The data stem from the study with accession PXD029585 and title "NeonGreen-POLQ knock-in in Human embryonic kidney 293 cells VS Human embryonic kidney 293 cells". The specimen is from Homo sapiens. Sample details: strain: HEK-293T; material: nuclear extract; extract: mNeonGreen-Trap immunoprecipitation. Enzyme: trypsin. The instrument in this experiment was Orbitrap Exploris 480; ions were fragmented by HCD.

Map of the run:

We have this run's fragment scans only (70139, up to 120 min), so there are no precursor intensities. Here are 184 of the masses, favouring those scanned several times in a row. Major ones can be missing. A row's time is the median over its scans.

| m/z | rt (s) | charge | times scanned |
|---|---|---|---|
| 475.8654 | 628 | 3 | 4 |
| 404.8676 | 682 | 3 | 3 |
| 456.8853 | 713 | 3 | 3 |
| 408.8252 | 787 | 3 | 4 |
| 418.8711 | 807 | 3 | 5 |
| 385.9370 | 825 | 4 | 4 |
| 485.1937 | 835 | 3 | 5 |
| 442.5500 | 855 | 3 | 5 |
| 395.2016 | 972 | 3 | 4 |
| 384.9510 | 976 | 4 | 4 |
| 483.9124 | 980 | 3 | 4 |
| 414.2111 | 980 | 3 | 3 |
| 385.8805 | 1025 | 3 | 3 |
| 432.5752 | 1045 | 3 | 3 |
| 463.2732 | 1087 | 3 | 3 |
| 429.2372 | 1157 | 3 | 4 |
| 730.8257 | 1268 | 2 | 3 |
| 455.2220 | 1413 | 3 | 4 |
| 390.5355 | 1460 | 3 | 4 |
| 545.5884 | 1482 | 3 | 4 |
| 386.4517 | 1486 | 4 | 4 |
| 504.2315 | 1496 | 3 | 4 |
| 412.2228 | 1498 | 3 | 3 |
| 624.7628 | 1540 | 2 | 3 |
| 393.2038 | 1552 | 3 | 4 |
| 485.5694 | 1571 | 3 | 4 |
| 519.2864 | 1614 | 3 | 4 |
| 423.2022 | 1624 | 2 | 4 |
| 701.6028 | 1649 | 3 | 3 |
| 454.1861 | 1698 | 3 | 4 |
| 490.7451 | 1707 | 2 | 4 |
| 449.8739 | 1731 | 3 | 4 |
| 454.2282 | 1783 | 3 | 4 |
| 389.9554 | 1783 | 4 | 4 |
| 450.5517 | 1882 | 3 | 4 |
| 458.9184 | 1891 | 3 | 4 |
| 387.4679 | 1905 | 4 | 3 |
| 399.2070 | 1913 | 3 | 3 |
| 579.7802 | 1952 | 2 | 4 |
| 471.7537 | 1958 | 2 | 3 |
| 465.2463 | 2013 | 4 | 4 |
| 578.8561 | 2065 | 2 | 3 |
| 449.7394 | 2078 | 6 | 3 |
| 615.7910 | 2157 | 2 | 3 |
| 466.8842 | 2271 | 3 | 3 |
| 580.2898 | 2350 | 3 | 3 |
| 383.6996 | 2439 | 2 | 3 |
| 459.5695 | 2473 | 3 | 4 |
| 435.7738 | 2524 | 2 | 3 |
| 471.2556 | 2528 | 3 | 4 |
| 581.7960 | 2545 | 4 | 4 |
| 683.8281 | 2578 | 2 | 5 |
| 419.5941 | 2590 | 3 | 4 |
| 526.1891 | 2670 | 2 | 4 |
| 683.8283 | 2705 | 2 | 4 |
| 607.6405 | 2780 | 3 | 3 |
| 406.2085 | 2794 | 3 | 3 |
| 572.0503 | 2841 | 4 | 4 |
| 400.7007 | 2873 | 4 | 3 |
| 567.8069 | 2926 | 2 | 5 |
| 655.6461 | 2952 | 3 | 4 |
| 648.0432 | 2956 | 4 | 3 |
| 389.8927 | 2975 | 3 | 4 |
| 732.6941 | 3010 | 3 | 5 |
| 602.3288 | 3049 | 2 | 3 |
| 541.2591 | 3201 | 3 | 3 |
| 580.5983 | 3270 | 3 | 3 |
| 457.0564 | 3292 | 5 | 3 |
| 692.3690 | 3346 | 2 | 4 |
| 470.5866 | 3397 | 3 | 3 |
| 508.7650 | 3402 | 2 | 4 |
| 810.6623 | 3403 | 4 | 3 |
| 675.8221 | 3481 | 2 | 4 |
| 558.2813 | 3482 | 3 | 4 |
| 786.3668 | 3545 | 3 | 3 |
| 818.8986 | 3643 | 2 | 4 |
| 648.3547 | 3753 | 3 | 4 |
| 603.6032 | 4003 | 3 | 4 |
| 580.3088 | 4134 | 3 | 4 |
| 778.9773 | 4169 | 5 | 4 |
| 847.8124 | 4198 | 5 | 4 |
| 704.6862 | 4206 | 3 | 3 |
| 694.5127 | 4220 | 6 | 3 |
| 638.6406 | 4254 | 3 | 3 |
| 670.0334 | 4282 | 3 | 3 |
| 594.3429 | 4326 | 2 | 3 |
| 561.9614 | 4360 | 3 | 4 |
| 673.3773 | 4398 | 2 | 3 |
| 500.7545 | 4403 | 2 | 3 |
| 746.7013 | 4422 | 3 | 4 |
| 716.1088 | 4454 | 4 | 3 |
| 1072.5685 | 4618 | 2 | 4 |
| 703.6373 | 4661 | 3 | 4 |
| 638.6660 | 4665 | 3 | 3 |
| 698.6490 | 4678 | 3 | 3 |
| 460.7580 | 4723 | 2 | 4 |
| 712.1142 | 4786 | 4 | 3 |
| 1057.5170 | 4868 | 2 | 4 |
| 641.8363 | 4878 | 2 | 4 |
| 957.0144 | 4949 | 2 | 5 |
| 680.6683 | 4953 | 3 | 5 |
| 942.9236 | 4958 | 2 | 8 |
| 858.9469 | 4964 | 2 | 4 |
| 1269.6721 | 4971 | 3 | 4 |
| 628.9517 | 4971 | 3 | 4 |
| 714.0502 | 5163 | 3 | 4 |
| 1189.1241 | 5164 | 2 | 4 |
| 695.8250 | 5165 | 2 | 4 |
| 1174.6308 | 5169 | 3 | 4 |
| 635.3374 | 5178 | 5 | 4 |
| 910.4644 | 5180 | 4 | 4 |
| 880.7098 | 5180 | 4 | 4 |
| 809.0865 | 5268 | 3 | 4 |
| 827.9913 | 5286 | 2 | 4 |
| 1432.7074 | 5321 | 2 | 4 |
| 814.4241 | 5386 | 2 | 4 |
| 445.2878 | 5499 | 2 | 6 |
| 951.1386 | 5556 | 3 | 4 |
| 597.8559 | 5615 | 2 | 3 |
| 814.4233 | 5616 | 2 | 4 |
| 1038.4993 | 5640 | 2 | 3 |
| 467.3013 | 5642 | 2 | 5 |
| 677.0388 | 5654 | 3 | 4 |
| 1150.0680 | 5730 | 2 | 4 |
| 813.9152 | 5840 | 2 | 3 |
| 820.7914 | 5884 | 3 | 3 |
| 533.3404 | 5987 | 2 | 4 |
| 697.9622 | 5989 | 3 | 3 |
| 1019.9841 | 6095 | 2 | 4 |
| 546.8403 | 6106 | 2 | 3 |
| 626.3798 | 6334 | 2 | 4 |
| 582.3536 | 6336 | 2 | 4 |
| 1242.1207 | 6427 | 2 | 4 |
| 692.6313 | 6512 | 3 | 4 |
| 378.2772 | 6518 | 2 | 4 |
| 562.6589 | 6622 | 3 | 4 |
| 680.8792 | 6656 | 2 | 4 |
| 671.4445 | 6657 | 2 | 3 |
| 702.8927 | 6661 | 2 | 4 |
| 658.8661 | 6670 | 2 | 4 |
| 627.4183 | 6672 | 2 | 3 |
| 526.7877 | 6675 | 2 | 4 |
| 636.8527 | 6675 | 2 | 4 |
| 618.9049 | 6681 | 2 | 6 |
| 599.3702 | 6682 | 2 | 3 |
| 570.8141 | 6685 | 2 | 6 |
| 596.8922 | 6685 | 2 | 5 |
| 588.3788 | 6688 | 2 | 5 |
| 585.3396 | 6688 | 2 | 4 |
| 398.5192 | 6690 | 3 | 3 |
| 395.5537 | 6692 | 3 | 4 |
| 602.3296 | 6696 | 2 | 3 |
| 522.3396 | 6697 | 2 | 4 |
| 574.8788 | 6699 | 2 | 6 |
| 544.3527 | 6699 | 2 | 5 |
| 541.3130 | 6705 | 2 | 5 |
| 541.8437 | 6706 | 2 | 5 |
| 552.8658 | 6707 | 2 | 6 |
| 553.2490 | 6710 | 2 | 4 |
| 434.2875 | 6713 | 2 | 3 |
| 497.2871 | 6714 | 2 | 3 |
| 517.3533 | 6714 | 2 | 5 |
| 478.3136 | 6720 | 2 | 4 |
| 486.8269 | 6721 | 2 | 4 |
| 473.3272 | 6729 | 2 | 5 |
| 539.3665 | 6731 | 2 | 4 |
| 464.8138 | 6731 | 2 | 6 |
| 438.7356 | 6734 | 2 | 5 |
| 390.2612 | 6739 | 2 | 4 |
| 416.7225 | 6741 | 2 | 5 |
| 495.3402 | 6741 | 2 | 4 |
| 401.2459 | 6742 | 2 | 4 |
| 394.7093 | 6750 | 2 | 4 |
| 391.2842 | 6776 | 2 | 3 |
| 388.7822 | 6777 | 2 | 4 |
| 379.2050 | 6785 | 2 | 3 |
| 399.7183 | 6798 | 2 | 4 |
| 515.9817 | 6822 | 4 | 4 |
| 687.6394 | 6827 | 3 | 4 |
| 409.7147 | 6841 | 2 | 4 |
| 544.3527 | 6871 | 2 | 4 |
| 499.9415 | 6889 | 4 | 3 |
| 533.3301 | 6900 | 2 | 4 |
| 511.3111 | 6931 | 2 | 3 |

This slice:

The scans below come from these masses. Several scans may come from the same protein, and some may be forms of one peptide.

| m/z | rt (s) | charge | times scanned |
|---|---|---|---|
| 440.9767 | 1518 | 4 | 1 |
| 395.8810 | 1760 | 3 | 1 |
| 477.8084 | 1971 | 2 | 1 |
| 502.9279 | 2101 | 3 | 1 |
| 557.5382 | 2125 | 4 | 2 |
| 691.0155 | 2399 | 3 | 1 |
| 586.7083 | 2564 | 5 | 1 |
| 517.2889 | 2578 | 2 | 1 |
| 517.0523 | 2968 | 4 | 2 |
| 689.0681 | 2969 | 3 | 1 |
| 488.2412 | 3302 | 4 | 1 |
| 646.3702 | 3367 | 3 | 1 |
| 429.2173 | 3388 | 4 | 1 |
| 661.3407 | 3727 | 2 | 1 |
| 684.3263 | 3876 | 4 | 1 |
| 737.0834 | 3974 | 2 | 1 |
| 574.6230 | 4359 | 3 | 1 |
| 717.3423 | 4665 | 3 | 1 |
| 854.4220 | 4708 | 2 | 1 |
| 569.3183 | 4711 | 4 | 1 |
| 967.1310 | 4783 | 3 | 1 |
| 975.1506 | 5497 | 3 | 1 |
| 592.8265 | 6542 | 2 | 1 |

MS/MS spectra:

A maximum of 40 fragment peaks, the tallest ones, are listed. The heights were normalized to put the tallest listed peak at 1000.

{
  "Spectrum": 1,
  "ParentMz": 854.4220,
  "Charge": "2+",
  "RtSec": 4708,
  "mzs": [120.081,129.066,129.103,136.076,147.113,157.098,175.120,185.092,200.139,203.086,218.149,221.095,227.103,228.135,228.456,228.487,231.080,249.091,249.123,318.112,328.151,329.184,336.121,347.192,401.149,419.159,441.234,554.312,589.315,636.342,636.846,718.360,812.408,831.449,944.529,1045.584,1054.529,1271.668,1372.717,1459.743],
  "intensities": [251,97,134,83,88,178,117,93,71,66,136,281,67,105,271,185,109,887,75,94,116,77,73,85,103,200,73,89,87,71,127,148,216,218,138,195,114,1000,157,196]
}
Fragment ions: {"147.113": "y1 +K", "218.149": "y2 +A", "347.192": "y3 +E", "589.315": "y5 +EI", "718.360": "y6 +E", "831.449": "y7 +L", "944.529": "y8 +L", "1045.584": "y9 +T", "1271.668": "y11 +PE", "636.342": "y11++", "1372.717": "y12 +T", "1459.743": "y13 +S", "249.091": "b2 +M[Oxidation]T", "336.121": "b3 +S", "129.103": "y1-H2O", "200.139": "y2-H2O", "329.184": "y3-H2O", "185.092": "b2-CH4SO", "231.080": "b2-H2O", "318.112": "b3-H2O", "419.159": "b4-H2O", "221.095": "a2", "227.103": "int(PE)", "328.151": "int(TPE)", "441.234": "int(PETL)"}
Best hit: M[Oxidation]TSTPETLLEEIEAK
Certainty: 99%
Source protein: Regulator of nonsense transcripts 3B (UPF3B, Q9BZI7)

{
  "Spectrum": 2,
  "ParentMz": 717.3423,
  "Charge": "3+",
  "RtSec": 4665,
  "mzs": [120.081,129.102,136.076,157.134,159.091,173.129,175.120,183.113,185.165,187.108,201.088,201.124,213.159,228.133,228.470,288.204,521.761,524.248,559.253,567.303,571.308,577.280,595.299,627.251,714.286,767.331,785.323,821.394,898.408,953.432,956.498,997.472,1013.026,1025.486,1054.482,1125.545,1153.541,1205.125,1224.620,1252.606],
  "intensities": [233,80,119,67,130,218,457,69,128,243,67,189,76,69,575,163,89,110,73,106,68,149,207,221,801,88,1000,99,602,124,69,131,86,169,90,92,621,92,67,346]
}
Fragment ions: {"175.120": "y1 +R", "524.248": "y4 +SFD", "627.251": "y5 +C", "714.286": "y6 +S", "785.323": "y7 +A", "898.408": "y8 +L", "997.472": "y9 +V", "1125.545": "y10 +Q", "201.124": "b2 +VT", "595.299": "b5 +WAH", "821.394": "b7 +PE", "1025.486": "b9 +FG", "1153.541": "b10 +Q", "577.280": "b10++", "1252.606": "b11 +V", "183.113": "b2-H2O", "173.129": "a2", "567.303": "a5", "1224.620": "a11", "185.165": "int(VL-CO)", "213.159": "int(VL)", "228.133": "int(QV)", "559.253": "int(PEFGQ)", "120.081": "imm. F", "159.091": "imm. W"}
Best hit: VTWAHPEFGQVLASCSFDR
Certainty: 99%
Source protein: Nucleoporin SEH1 (SEH1L, Q96EE3)

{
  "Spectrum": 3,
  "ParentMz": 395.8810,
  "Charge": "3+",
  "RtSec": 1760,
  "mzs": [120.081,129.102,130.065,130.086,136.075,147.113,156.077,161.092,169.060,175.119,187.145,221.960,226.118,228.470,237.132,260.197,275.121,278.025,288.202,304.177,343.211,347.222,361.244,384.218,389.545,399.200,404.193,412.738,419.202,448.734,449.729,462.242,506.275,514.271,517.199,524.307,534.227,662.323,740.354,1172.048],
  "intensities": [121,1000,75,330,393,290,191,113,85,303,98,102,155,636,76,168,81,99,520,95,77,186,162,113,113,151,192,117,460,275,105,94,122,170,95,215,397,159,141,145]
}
Fragment ions: {"147.113": "y1 +K", "260.197": "y2 +L", "361.244": "y3 +T", "524.307": "y4 +Y", "384.218": "y6++ +DK", "304.177": "b2 +RF", "419.202": "b3 +D", "534.227": "b4 +D", "662.323": "b5 +K", "129.102": "y1-H2O", "130.086": "y1-NH3", "517.199": "b4-NH3", "404.193": "b6-H2O++", "120.081": "imm. F", "136.075": "imm. Y"}
Best hit: RFDDKYTLK
Certainty: 99%
Source protein: Signal peptidase complex subunit 2 (SPCS2, Q15005)

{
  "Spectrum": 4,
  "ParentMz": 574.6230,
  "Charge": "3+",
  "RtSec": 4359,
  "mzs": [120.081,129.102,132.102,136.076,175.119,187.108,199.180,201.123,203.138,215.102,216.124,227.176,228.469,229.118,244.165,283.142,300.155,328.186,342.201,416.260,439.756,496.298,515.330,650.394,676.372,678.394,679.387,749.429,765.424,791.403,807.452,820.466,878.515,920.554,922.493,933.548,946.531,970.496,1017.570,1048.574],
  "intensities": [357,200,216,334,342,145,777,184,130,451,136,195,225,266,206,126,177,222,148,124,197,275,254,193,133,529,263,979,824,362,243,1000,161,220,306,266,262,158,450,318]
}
Fragment ions: {"807.452": "y6", "970.496": "y7 +Y", "129.102": "y1-H2O", "120.081": "imm. F", "136.076": "imm. Y"}
Best hit: EALQYFYFLRDEK
Certainty: 60%
Other candidates: none of these 40%
Source protein: Nuclear pore complex protein Nup93 (NUP93, Q8N1F7), if the peptide is right

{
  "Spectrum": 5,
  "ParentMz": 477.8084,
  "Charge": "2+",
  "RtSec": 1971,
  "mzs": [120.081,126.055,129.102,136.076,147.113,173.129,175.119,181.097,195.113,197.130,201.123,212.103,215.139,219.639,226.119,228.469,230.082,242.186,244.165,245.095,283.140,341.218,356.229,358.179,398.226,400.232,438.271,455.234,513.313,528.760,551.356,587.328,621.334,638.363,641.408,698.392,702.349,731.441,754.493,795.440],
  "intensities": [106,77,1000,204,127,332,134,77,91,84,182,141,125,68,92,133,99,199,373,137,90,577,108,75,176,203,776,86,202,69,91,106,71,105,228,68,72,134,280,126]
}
Fragment ions: {"175.119": "y1 +R", "400.232": "y3 +PQ", "513.313": "y4 +I", "641.408": "y5 +K", "754.493": "y6 +L", "201.123": "b2 +TV", "173.129": "a2"}
Best hit: TVLKIPQR
Certainty: 99%
Source protein: Mitochondrial inner membrane protein OXA1L (OXA1L, Q15070)
Another precursor seems to contribute: LKNPNAPM[Oxidation]LPPPK (3+, m/z 478.27): y1 147.113, b2 242.186, y2 244.165, y3 341.218, b3 356.229, y4 438.271, y5 551.356, b6 638.363, y6 698.392, y7 795.440

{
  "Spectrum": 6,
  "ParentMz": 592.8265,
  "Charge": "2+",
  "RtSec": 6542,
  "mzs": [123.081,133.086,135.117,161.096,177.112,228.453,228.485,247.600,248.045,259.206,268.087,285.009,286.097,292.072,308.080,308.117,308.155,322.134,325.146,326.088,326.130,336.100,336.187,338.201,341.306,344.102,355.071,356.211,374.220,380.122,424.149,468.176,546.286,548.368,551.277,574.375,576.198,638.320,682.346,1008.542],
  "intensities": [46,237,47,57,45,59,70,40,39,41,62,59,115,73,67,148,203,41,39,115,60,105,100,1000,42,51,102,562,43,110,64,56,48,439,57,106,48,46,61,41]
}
Fragment ions: nothing assigned
Best hit: no confident match

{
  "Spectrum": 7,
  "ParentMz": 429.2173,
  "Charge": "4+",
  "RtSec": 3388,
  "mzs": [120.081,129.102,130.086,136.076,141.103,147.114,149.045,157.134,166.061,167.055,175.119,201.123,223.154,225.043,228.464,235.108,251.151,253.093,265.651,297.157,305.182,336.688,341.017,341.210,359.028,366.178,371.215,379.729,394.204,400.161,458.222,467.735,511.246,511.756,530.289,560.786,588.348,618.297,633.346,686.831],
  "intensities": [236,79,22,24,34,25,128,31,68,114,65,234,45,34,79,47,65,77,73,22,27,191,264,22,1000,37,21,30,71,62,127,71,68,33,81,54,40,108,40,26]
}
Fragment ions: {"175.119": "y1 +R", "130.086": "y3+++ +GR", "336.688": "y5++ +FH", "394.204": "y6++ +D", "467.735": "y7++ +F", "511.246": "y8++ +S", "560.786": "y9++ +V", "618.297": "y10++ +D", "686.831": "y11++ +H", "458.222": "y11+++", "371.215": "y3-NH3", "201.123": "a2", "366.178": "int(IHD)", "400.161": "int(DFH)", "120.081": "imm. F"}
Best hit: DLIHDVSFDFHGRR
Certainty: 99%
Source protein: Nucleoporin SEH1 (SEH1L, Q96EE3)

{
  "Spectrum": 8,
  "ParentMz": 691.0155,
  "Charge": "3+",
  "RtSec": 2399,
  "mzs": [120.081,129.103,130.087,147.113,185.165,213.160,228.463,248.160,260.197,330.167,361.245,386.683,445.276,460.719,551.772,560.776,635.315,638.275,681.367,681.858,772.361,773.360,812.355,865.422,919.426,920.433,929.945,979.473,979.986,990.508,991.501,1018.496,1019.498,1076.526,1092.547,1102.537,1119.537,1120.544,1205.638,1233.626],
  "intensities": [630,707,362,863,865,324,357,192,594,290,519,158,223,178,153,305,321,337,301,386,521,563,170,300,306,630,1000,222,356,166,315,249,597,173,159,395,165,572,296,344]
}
Fragment ions: {"147.113": "y1 +K", "260.197": "y2 +L", "445.276": "y4 +GQ", "865.422": "y15++", "929.945": "y16++ +E", "979.473": "y17++ +V", "213.160": "b2 +IV", "129.103": "y1-H2O", "130.087": "y1-NH3", "185.165": "a2"}
Best hit: IVENGQERVEVEEDGQLK
Certainty: 90%
Source protein: DnaJ homolog subfamily B member 6 (DNAJB6, O75190) (or a close relative)

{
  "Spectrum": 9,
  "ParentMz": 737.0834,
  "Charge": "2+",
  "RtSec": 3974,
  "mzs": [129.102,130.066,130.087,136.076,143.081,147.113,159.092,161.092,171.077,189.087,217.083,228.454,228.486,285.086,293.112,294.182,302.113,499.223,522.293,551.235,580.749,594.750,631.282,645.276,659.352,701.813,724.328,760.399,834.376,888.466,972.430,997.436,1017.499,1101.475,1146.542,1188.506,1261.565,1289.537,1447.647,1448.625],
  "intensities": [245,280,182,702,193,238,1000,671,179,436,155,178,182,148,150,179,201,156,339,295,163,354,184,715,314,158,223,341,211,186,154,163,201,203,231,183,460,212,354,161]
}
Fragment ions: nothing assigned
Best hit: no reliable match

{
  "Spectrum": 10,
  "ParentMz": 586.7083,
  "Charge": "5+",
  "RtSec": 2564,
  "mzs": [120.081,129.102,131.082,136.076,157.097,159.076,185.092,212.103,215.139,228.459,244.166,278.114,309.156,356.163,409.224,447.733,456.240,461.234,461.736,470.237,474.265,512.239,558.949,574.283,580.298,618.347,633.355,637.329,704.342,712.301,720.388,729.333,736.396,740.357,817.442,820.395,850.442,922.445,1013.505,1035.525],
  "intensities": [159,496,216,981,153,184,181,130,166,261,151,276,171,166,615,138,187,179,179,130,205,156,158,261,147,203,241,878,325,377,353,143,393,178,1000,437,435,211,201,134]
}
Fragment ions: {"244.166": "y2 +PK", "633.355": "y6", "720.388": "y7 +S", "817.442": "y8 +P", "409.224": "y8++", "729.333": "b6", "470.237": "b8++ +PL", "129.102": "y1-H2O", "212.103": "b2-H2O", "712.301": "b6-NH3", "356.163": "b6-H2O++", "922.445": "b8-NH3", "461.234": "b8-H2O++", "1035.525": "b9-NH3", "309.156": "int(NPP)", "574.283": "int(PSSSSK)", "120.081": "imm. F", "461.736": "b8-H2O++ isotope"}
Best hit: QTFTHNPLLQPGKDNPPNIPSSSSKPK
Certainty: 60%
Other candidates: none of these 40%
Source protein: Mitochondrial inner membrane protein OXA1L (OXA1L, Q15070), if the peptide is right
Another precursor seems to contribute: SAYNVYVAER (2+, m/z 586.29): b2 159.076, y4 474.265, y5 637.329, y6 736.396, y7 850.442, y8 1013.505

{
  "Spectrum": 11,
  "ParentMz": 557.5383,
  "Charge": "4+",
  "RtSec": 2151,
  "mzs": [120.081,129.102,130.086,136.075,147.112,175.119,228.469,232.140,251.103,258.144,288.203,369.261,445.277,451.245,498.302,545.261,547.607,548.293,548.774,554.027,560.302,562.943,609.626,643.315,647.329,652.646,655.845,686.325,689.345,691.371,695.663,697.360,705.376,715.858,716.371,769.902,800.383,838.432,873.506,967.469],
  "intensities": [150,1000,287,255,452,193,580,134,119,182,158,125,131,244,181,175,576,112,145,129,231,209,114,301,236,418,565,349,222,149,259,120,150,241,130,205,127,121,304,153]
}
Relative to scan 8, the neutral mass is about 156.10 Da heavier. Recurring here: scan 8's y1 and y4. Moved by the same mass: that scan's b2 to 369.261 (b3 here).
Fragment ions: {"147.112": "y1 +K", "445.277": "y4 +GQL", "560.302": "y5 +D", "689.345": "y6 +E", "715.858": "y12++", "369.261": "b3 +RIV", "498.302": "b4 +E", "655.845": "b11++", "705.376": "b12++ +V", "769.902": "b13++ +E", "129.102": "y1-H2O", "130.086": "y1-NH3", "800.383": "y7-H2O", "647.329": "b11-NH3++"}
Best hit: RIVENGQERVEVEEDGQLK
Certainty: 99%
Source protein: DnaJ homolog subfamily B member 6 (DNAJB6, O75190) (or a close relative)

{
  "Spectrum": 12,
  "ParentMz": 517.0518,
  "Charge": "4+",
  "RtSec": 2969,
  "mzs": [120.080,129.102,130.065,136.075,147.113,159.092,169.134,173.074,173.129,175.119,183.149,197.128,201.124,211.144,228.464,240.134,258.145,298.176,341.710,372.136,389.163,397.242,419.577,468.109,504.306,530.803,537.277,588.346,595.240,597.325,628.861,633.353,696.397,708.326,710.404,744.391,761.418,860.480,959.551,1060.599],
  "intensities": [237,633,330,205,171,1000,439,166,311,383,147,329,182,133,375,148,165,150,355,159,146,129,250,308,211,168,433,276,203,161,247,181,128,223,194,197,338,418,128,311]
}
Fragment ions: {"147.113": "y1 +K", "504.306": "y4 +TQK", "633.353": "y5 +E", "761.418": "y6 +Q", "860.480": "y7 +V", "959.551": "y8 +V", "1060.599": "y9 +T", "530.803": "y9++", "628.861": "y11++ +PV", "419.577": "y11+++", "197.128": "b2 +VP", "696.397": "b6", "129.102": "y1-H2O", "744.391": "y6-NH3", "169.134": "a2", "298.176": "int(PVT)", "397.242": "int(PVTV)", "597.325": "int(PLEKE)", "710.404": "int(PLEKEI)"}
Best hit: VPLEKEIPVTVVQETQKK
Certainty: 99%
Source protein: Sentrin-specific protease 1 (SENP1, Q9P0U3)

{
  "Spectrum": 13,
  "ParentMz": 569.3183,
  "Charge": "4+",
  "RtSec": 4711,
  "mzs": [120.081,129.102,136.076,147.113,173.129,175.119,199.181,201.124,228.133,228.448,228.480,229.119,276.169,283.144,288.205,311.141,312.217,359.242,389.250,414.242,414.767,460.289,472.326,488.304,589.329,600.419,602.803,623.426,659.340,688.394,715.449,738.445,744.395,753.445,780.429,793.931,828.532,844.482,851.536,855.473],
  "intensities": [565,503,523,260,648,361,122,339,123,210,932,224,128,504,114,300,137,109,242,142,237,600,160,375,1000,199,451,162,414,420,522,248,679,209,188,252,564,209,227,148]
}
Fragment ions: {"175.119": "y1 +R", "276.169": "y2 +T", "389.250": "y3 +L", "460.289": "y4 +A", "589.329": "y5 +E", "688.394": "y6 +V", "844.482": "y8 +GV", "602.803": "b11++", "659.340": "b12++ +L", "744.395": "b14++ +IG", "793.931": "b15++ +V", "414.242": "y8-NH3++", "136.076": "imm. Y"}
Best hit: KELVGEYGRGDLIGVVEALTR
Certainty: 99%
Source protein: Patatin-like phospholipase domain-containing protein 6 (PNPLA6, Q8IY17)

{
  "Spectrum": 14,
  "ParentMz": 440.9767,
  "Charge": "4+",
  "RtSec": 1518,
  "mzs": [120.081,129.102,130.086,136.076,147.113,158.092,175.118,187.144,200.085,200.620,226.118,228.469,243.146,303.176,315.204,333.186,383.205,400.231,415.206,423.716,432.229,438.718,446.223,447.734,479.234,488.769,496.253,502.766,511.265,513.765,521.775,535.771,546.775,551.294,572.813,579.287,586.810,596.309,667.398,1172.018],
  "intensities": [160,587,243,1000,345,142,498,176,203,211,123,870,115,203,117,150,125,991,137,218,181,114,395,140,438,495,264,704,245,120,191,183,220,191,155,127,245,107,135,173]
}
Fragment ions: {"175.118": "y1 +R", "303.176": "y3 +GA", "400.231": "y4 +P", "200.620": "y4++", "243.146": "b2 +NK", "415.206": "b7++", "479.234": "b8++ +Q", "535.771": "b9++ +L", "158.092": "y1-NH3", "383.205": "y4-NH3", "511.265": "y5-NH3", "226.118": "b2-NH3", "496.253": "b4-H2O", "136.076": "imm. Y"}
Best hit: NKDRPAM[Oxidation]QLYQPGAR
Certainty: 98%
Source protein: Regulator of nonsense transcripts 3B (UPF3B, Q9BZI7)

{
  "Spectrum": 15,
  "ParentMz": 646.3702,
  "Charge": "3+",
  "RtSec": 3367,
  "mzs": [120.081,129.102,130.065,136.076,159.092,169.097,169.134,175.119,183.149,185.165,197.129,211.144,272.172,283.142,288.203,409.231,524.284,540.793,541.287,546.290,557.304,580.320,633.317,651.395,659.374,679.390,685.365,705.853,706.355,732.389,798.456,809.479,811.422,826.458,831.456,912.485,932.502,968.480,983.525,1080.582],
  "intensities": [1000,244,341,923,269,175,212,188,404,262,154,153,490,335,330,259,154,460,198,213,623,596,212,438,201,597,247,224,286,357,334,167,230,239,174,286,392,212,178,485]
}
Compared with scan 12, the neutral mass is about 128.09 Da lighter. Shared peaks include that scan's b2. Moved by the same mass: scan 12's y6 to 633.317 (y5 here), y7 to 732.389 (y6 here), y8 to 831.456 (y7 here), y9 to 932.502 (y8 here).
Fragment ions: {"633.317": "y5", "732.389": "y6 +V", "831.456": "y7 +V", "932.502": "y8 +T", "197.129": "b2 +VP", "809.479": "b7", "129.102": "y1-H2O", "169.134": "a2"}
Best hit: VPLEKEIPVTVVQETQK
Certainty: 90%
Source protein: Sentrin-specific protease 1 (SENP1, Q9P0U3)

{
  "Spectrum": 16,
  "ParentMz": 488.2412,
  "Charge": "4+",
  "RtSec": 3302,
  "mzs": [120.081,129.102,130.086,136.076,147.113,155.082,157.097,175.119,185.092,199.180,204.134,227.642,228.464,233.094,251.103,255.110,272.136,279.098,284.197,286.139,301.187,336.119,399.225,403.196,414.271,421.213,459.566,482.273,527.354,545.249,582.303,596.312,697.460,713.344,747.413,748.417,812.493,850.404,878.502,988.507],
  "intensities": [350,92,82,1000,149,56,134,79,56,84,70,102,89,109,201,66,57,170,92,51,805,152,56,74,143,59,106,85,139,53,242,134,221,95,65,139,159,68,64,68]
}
Fragment ions: {"175.119": "y1 +R", "582.303": "y4 +PYF", "713.344": "y5 +M", "850.404": "y6 +H", "403.196": "y9+++ +TQQ", "272.136": "b2 +DR", "482.273": "b4 +PI", "596.312": "b5 +N", "545.249": "y8-NH3++", "255.110": "b2-NH3", "120.081": "imm. F", "136.076": "imm. Y"}
Best hit: DRPINFTQQHMPYFR
Certainty: 99%
Source protein: Sentrin-specific protease 1 (SENP1, Q9P0U3)
Another precursor seems to contribute: YDGIILPGK (2+, m/z 488.28): y1 147.113, y2 204.134, b2 279.098, y3 301.187, b3 336.119, y4 414.271, y5 527.354, y7 697.460, y8 812.493

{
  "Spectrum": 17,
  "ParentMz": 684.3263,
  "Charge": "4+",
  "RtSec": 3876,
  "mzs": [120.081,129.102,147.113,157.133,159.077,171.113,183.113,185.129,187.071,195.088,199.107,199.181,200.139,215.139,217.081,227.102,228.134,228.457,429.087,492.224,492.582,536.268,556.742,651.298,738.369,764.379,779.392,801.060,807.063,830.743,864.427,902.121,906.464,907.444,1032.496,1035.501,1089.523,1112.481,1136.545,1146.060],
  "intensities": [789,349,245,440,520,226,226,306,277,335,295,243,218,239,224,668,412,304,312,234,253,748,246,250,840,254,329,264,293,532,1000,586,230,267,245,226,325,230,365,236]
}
Fragment ions: {"147.113": "y1 +K", "906.464": "y7", "1035.501": "y8 +E", "1136.545": "y9 +T", "738.369": "y12++ +PEI", "492.582": "y12+++", "195.088": "b2 +GH", "492.224": "b9++", "1112.481": "b10 +E", "556.742": "b10++", "129.102": "y1-H2O", "120.081": "imm. F"}
Best hit: GHKLTDSEDEFPEITEEMEKEIK
Certainty: 90%
Source protein: Sentrin-specific protease 1 (SENP1, Q9P0U3)

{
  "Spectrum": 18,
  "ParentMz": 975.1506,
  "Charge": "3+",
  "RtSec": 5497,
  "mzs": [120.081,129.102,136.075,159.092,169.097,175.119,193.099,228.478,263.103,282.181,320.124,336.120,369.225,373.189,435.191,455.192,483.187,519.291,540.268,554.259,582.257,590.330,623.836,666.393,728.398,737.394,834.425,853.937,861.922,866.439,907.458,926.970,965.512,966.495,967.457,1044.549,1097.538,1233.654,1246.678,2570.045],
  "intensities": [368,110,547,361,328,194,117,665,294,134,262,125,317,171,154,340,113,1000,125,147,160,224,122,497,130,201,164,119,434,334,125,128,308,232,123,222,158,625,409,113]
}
Fragment ions: {"519.291": "y4", "590.330": "y5 +A", "737.394": "y6 +F", "866.439": "y7 +E", "965.512": "y8 +V", "1246.678": "y11 +PAI", "623.836": "y11++", "263.103": "b2 +FD", "320.124": "b3 +G", "483.187": "b4 +Y", "582.257": "b5 +V", "129.102": "y1-H2O", "853.937": "y15-NH3++", "455.192": "a4", "554.259": "a5", "169.097": "int(PA)", "282.181": "int(PAI)", "336.120": "int(DGY)", "373.189": "int(PFQ)", "120.081": "imm. F", "136.075": "imm. Y"}
Best hit: FDGYVFLDNKGQEYPAIVEFAPFQK selected as M+1
Certainty: 90%
Source protein: Regulator of nonsense transcripts 3B (UPF3B, Q9BZI7)

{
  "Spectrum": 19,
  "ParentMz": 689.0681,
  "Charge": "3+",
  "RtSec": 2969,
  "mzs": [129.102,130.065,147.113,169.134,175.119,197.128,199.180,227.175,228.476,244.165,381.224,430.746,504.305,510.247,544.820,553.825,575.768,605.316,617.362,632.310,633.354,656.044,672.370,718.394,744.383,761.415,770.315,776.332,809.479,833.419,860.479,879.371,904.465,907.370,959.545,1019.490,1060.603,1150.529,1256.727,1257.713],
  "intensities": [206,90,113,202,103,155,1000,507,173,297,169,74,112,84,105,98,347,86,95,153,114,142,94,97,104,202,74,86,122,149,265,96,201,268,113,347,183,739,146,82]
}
The same neutral mass as scan 12, at another charge and at about the same time. Recurring here: that scan's b2, y1, y4, y5, y6, y7, y8 and y9.
Fragment ions: {"147.113": "y1 +K", "504.305": "y4 +TQK", "633.354": "y5 +E", "761.415": "y6 +Q", "860.479": "y7 +V", "430.746": "y7++", "959.545": "y8 +V", "1060.603": "y9 +T", "1256.727": "y11 +PV", "656.044": "y17+++", "197.128": "b2 +VP", "809.479": "b7", "553.825": "b10++ +PVT", "129.102": "y1-H2O", "744.383": "y6-NH3", "544.820": "b10-H2O++", "169.134": "a2"}
Best hit: VPLEKEIPVTVVQETQKK
Certainty: 99%
Source protein: Sentrin-specific protease 1 (SENP1, Q9P0U3)

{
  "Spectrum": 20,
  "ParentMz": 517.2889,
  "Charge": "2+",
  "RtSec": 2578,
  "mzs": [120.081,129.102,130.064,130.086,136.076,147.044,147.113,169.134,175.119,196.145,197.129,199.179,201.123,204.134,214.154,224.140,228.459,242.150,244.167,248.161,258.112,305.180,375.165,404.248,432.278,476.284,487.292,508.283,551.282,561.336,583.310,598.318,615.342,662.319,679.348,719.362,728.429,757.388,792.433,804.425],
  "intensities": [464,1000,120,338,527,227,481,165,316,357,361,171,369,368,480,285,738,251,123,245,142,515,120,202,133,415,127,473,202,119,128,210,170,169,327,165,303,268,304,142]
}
Fragment ions: {"147.113": "y1 +K", "204.134": "y2 +G", "305.180": "y3 +T", "404.248": "y4 +V", "551.282": "y5 +M[Oxidation]", "679.348": "y6 +Q", "792.433": "y7 +L", "242.150": "b2 +QL", "129.102": "y1-H2O", "130.086": "y1-NH3", "615.342": "y6-CH4SO", "662.319": "y6-NH3", "728.429": "y7-CH4SO", "224.140": "b2-H2O", "214.154": "a2", "508.283": "precursor-H2O++"}
Best hit: QLLQM[Oxidation]VTGK
Certainty: 99%
Source protein: Sentrin-specific protease 1 (SENP1, Q9P0U3)

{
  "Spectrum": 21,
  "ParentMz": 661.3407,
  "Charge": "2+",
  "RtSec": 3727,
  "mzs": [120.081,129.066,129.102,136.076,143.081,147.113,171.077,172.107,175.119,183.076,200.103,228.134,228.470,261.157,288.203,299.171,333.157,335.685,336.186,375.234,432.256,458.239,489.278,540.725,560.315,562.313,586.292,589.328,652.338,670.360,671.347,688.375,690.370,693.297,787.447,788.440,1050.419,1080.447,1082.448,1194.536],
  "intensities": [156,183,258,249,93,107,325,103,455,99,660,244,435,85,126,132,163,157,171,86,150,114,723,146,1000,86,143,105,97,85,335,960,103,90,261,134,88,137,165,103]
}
Fragment ions: {"147.113": "y1 +K", "261.157": "y2 +N", "589.328": "y6", "129.102": "y1-H2O", "336.186": "y7-NH3++", "652.338": "precursor-H2O++", "120.081": "imm. F"}
Best hit: QSVGDFVSGALNK
Certainty: 60%
Other candidates: none of these 40%
Source protein: Rho GTPase-activating protein 11A (ARHGAP11A, Q6P4F7), if the peptide is right

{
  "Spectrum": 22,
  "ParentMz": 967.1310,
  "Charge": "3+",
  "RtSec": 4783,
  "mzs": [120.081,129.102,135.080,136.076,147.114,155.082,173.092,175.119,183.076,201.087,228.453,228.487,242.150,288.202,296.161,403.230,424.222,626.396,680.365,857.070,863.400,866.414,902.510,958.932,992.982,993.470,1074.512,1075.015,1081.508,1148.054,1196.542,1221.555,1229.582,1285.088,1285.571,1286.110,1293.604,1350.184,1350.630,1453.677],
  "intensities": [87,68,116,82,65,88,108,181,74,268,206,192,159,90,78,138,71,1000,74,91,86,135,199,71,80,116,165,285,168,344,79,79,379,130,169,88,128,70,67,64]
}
Fragment ions: {"175.119": "y1 +R", "288.202": "y2 +L", "680.365": "y5 +NMF", "866.414": "y7 +GE", "1081.508": "y9 +SQ", "1196.542": "y10 +D", "1453.677": "y12 +EK", "992.982": "y16++", "1074.512": "y17++ +Y", "1148.054": "y18++ +F", "1229.582": "y19++ +Y", "1293.604": "y20++ +Q", "201.087": "b2 +EA", "1285.088": "y20-NH3++", "183.076": "b2-H2O", "296.161": "b3-H2O", "424.222": "b4-H2O", "173.092": "a2", "242.150": "int(LQ)", "120.081": "imm. F", "136.076": "imm. Y", "1075.015": "y17++ isotope"}
Best hit: EALQYFYFLRDEKDSQGENMFLR
Certainty: 99%
Source protein: Nuclear pore complex protein Nup93 (NUP93, Q8N1F7)

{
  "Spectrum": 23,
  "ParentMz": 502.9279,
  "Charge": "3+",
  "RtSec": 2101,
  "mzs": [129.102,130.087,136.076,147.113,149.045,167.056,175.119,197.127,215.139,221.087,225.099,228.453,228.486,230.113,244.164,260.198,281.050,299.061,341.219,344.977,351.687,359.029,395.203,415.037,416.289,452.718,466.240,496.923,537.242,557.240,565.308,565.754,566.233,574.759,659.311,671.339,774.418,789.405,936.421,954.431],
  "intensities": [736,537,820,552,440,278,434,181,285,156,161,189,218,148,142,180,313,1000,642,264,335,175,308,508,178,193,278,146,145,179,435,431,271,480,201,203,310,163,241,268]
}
Fragment ions: {"147.113": "y1 +K", "260.198": "y2 +L", "416.289": "y4 +GV", "954.431": "b7", "574.759": "b9++ +HG", "129.102": "y1-H2O", "130.087": "y1-NH3", "659.311": "b5-H2O", "936.421": "b7-H2O", "537.242": "b8-H2O++", "565.754": "b9-H2O++", "215.139": "a2", "496.923": "precursor-H2O+++", "136.076": "imm. Y"}
Best hit: ELYRDYNHGVLK
Certainty: 90%
Source protein: Protein ARV1 (ARV1, Q9H2C2)

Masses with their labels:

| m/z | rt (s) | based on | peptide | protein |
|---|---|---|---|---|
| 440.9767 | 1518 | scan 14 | NKDRPAM[Oxidation]QLYQPGAR | UPF3B |
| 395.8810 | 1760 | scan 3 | RFDDKYTLK | SPCS2 |
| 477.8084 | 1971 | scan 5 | TVLKIPQR | OXA1L |
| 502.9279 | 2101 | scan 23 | ELYRDYNHGVLK | ARV1 |
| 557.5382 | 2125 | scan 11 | RIVENGQERVEVEEDGQLK | DNAJB6 (or a close relative) |
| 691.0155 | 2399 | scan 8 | IVENGQERVEVEEDGQLK | DNAJB6 (or a close relative) |
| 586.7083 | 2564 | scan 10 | QTFTHNPLLQPGKDNPPNIPSSSSKPK (uncertain) | OXA1L, if the peptide is right |
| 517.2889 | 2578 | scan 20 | QLLQM[Oxidation]VTGK | SENP1 |
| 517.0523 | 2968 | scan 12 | VPLEKEIPVTVVQETQKK | SENP1 |
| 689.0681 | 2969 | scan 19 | VPLEKEIPVTVVQETQKK | SENP1 |
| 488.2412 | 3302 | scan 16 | DRPINFTQQHMPYFR | SENP1 |
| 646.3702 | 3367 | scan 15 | VPLEKEIPVTVVQETQK | SENP1 |
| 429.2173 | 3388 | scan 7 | DLIHDVSFDFHGRR | SEH1L |
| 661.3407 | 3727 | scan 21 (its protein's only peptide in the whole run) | QSVGDFVSGALNK (uncertain) | ARHGAP11A, if the peptide is right (rests on one peptide) |
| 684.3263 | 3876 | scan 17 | GHKLTDSEDEFPEITEEMEKEIK | SENP1 |
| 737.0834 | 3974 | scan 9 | not assigned | - |
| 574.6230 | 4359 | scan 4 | EALQYFYFLRDEK (uncertain) | NUP93, if the peptide is right |
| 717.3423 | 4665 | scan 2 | VTWAHPEFGQVLASCSFDR | SEH1L |
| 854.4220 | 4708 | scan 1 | M[Oxidation]TSTPETLLEEIEAK | UPF3B |
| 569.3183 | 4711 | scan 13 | KELVGEYGRGDLIGVVEALTR | PNPLA6 |
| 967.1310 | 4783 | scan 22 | EALQYFYFLRDEKDSQGENMFLR | NUP93 |
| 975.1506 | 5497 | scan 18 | FDGYVFLDNKGQEYPAIVEFAPFQK selected as M+1 | UPF3B |
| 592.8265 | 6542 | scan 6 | not assigned | - |

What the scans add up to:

- Scans 1, 14 and 18: 3 peptides of Regulator of nonsense transcripts 3B (UPF3B, Q9BZI7). These scans cover residues 114-138, 174-188 and 433-447 of its 483 residues.
- Scans 2 and 7: 2 peptides of Nucleoporin SEH1 (SEH1L, Q96EE3). These scans cover residues 13-26 and 63-81 of its 360 residues.
- Scans 8 and 11: 2 peptides of DnaJ homolog subfamily B member 6 (DNAJB6, O75190). These scans cover residues 207-225 of its 326 residues. Each could also come from a close relative.
- Scans 12, 15, 16, 17, 19 and 20: 5 peptides of Sentrin-specific protease 1 (SENP1, Q9P0U3). These scans cover residues 196-204, 392-432 and 617-631 of its 644 residues.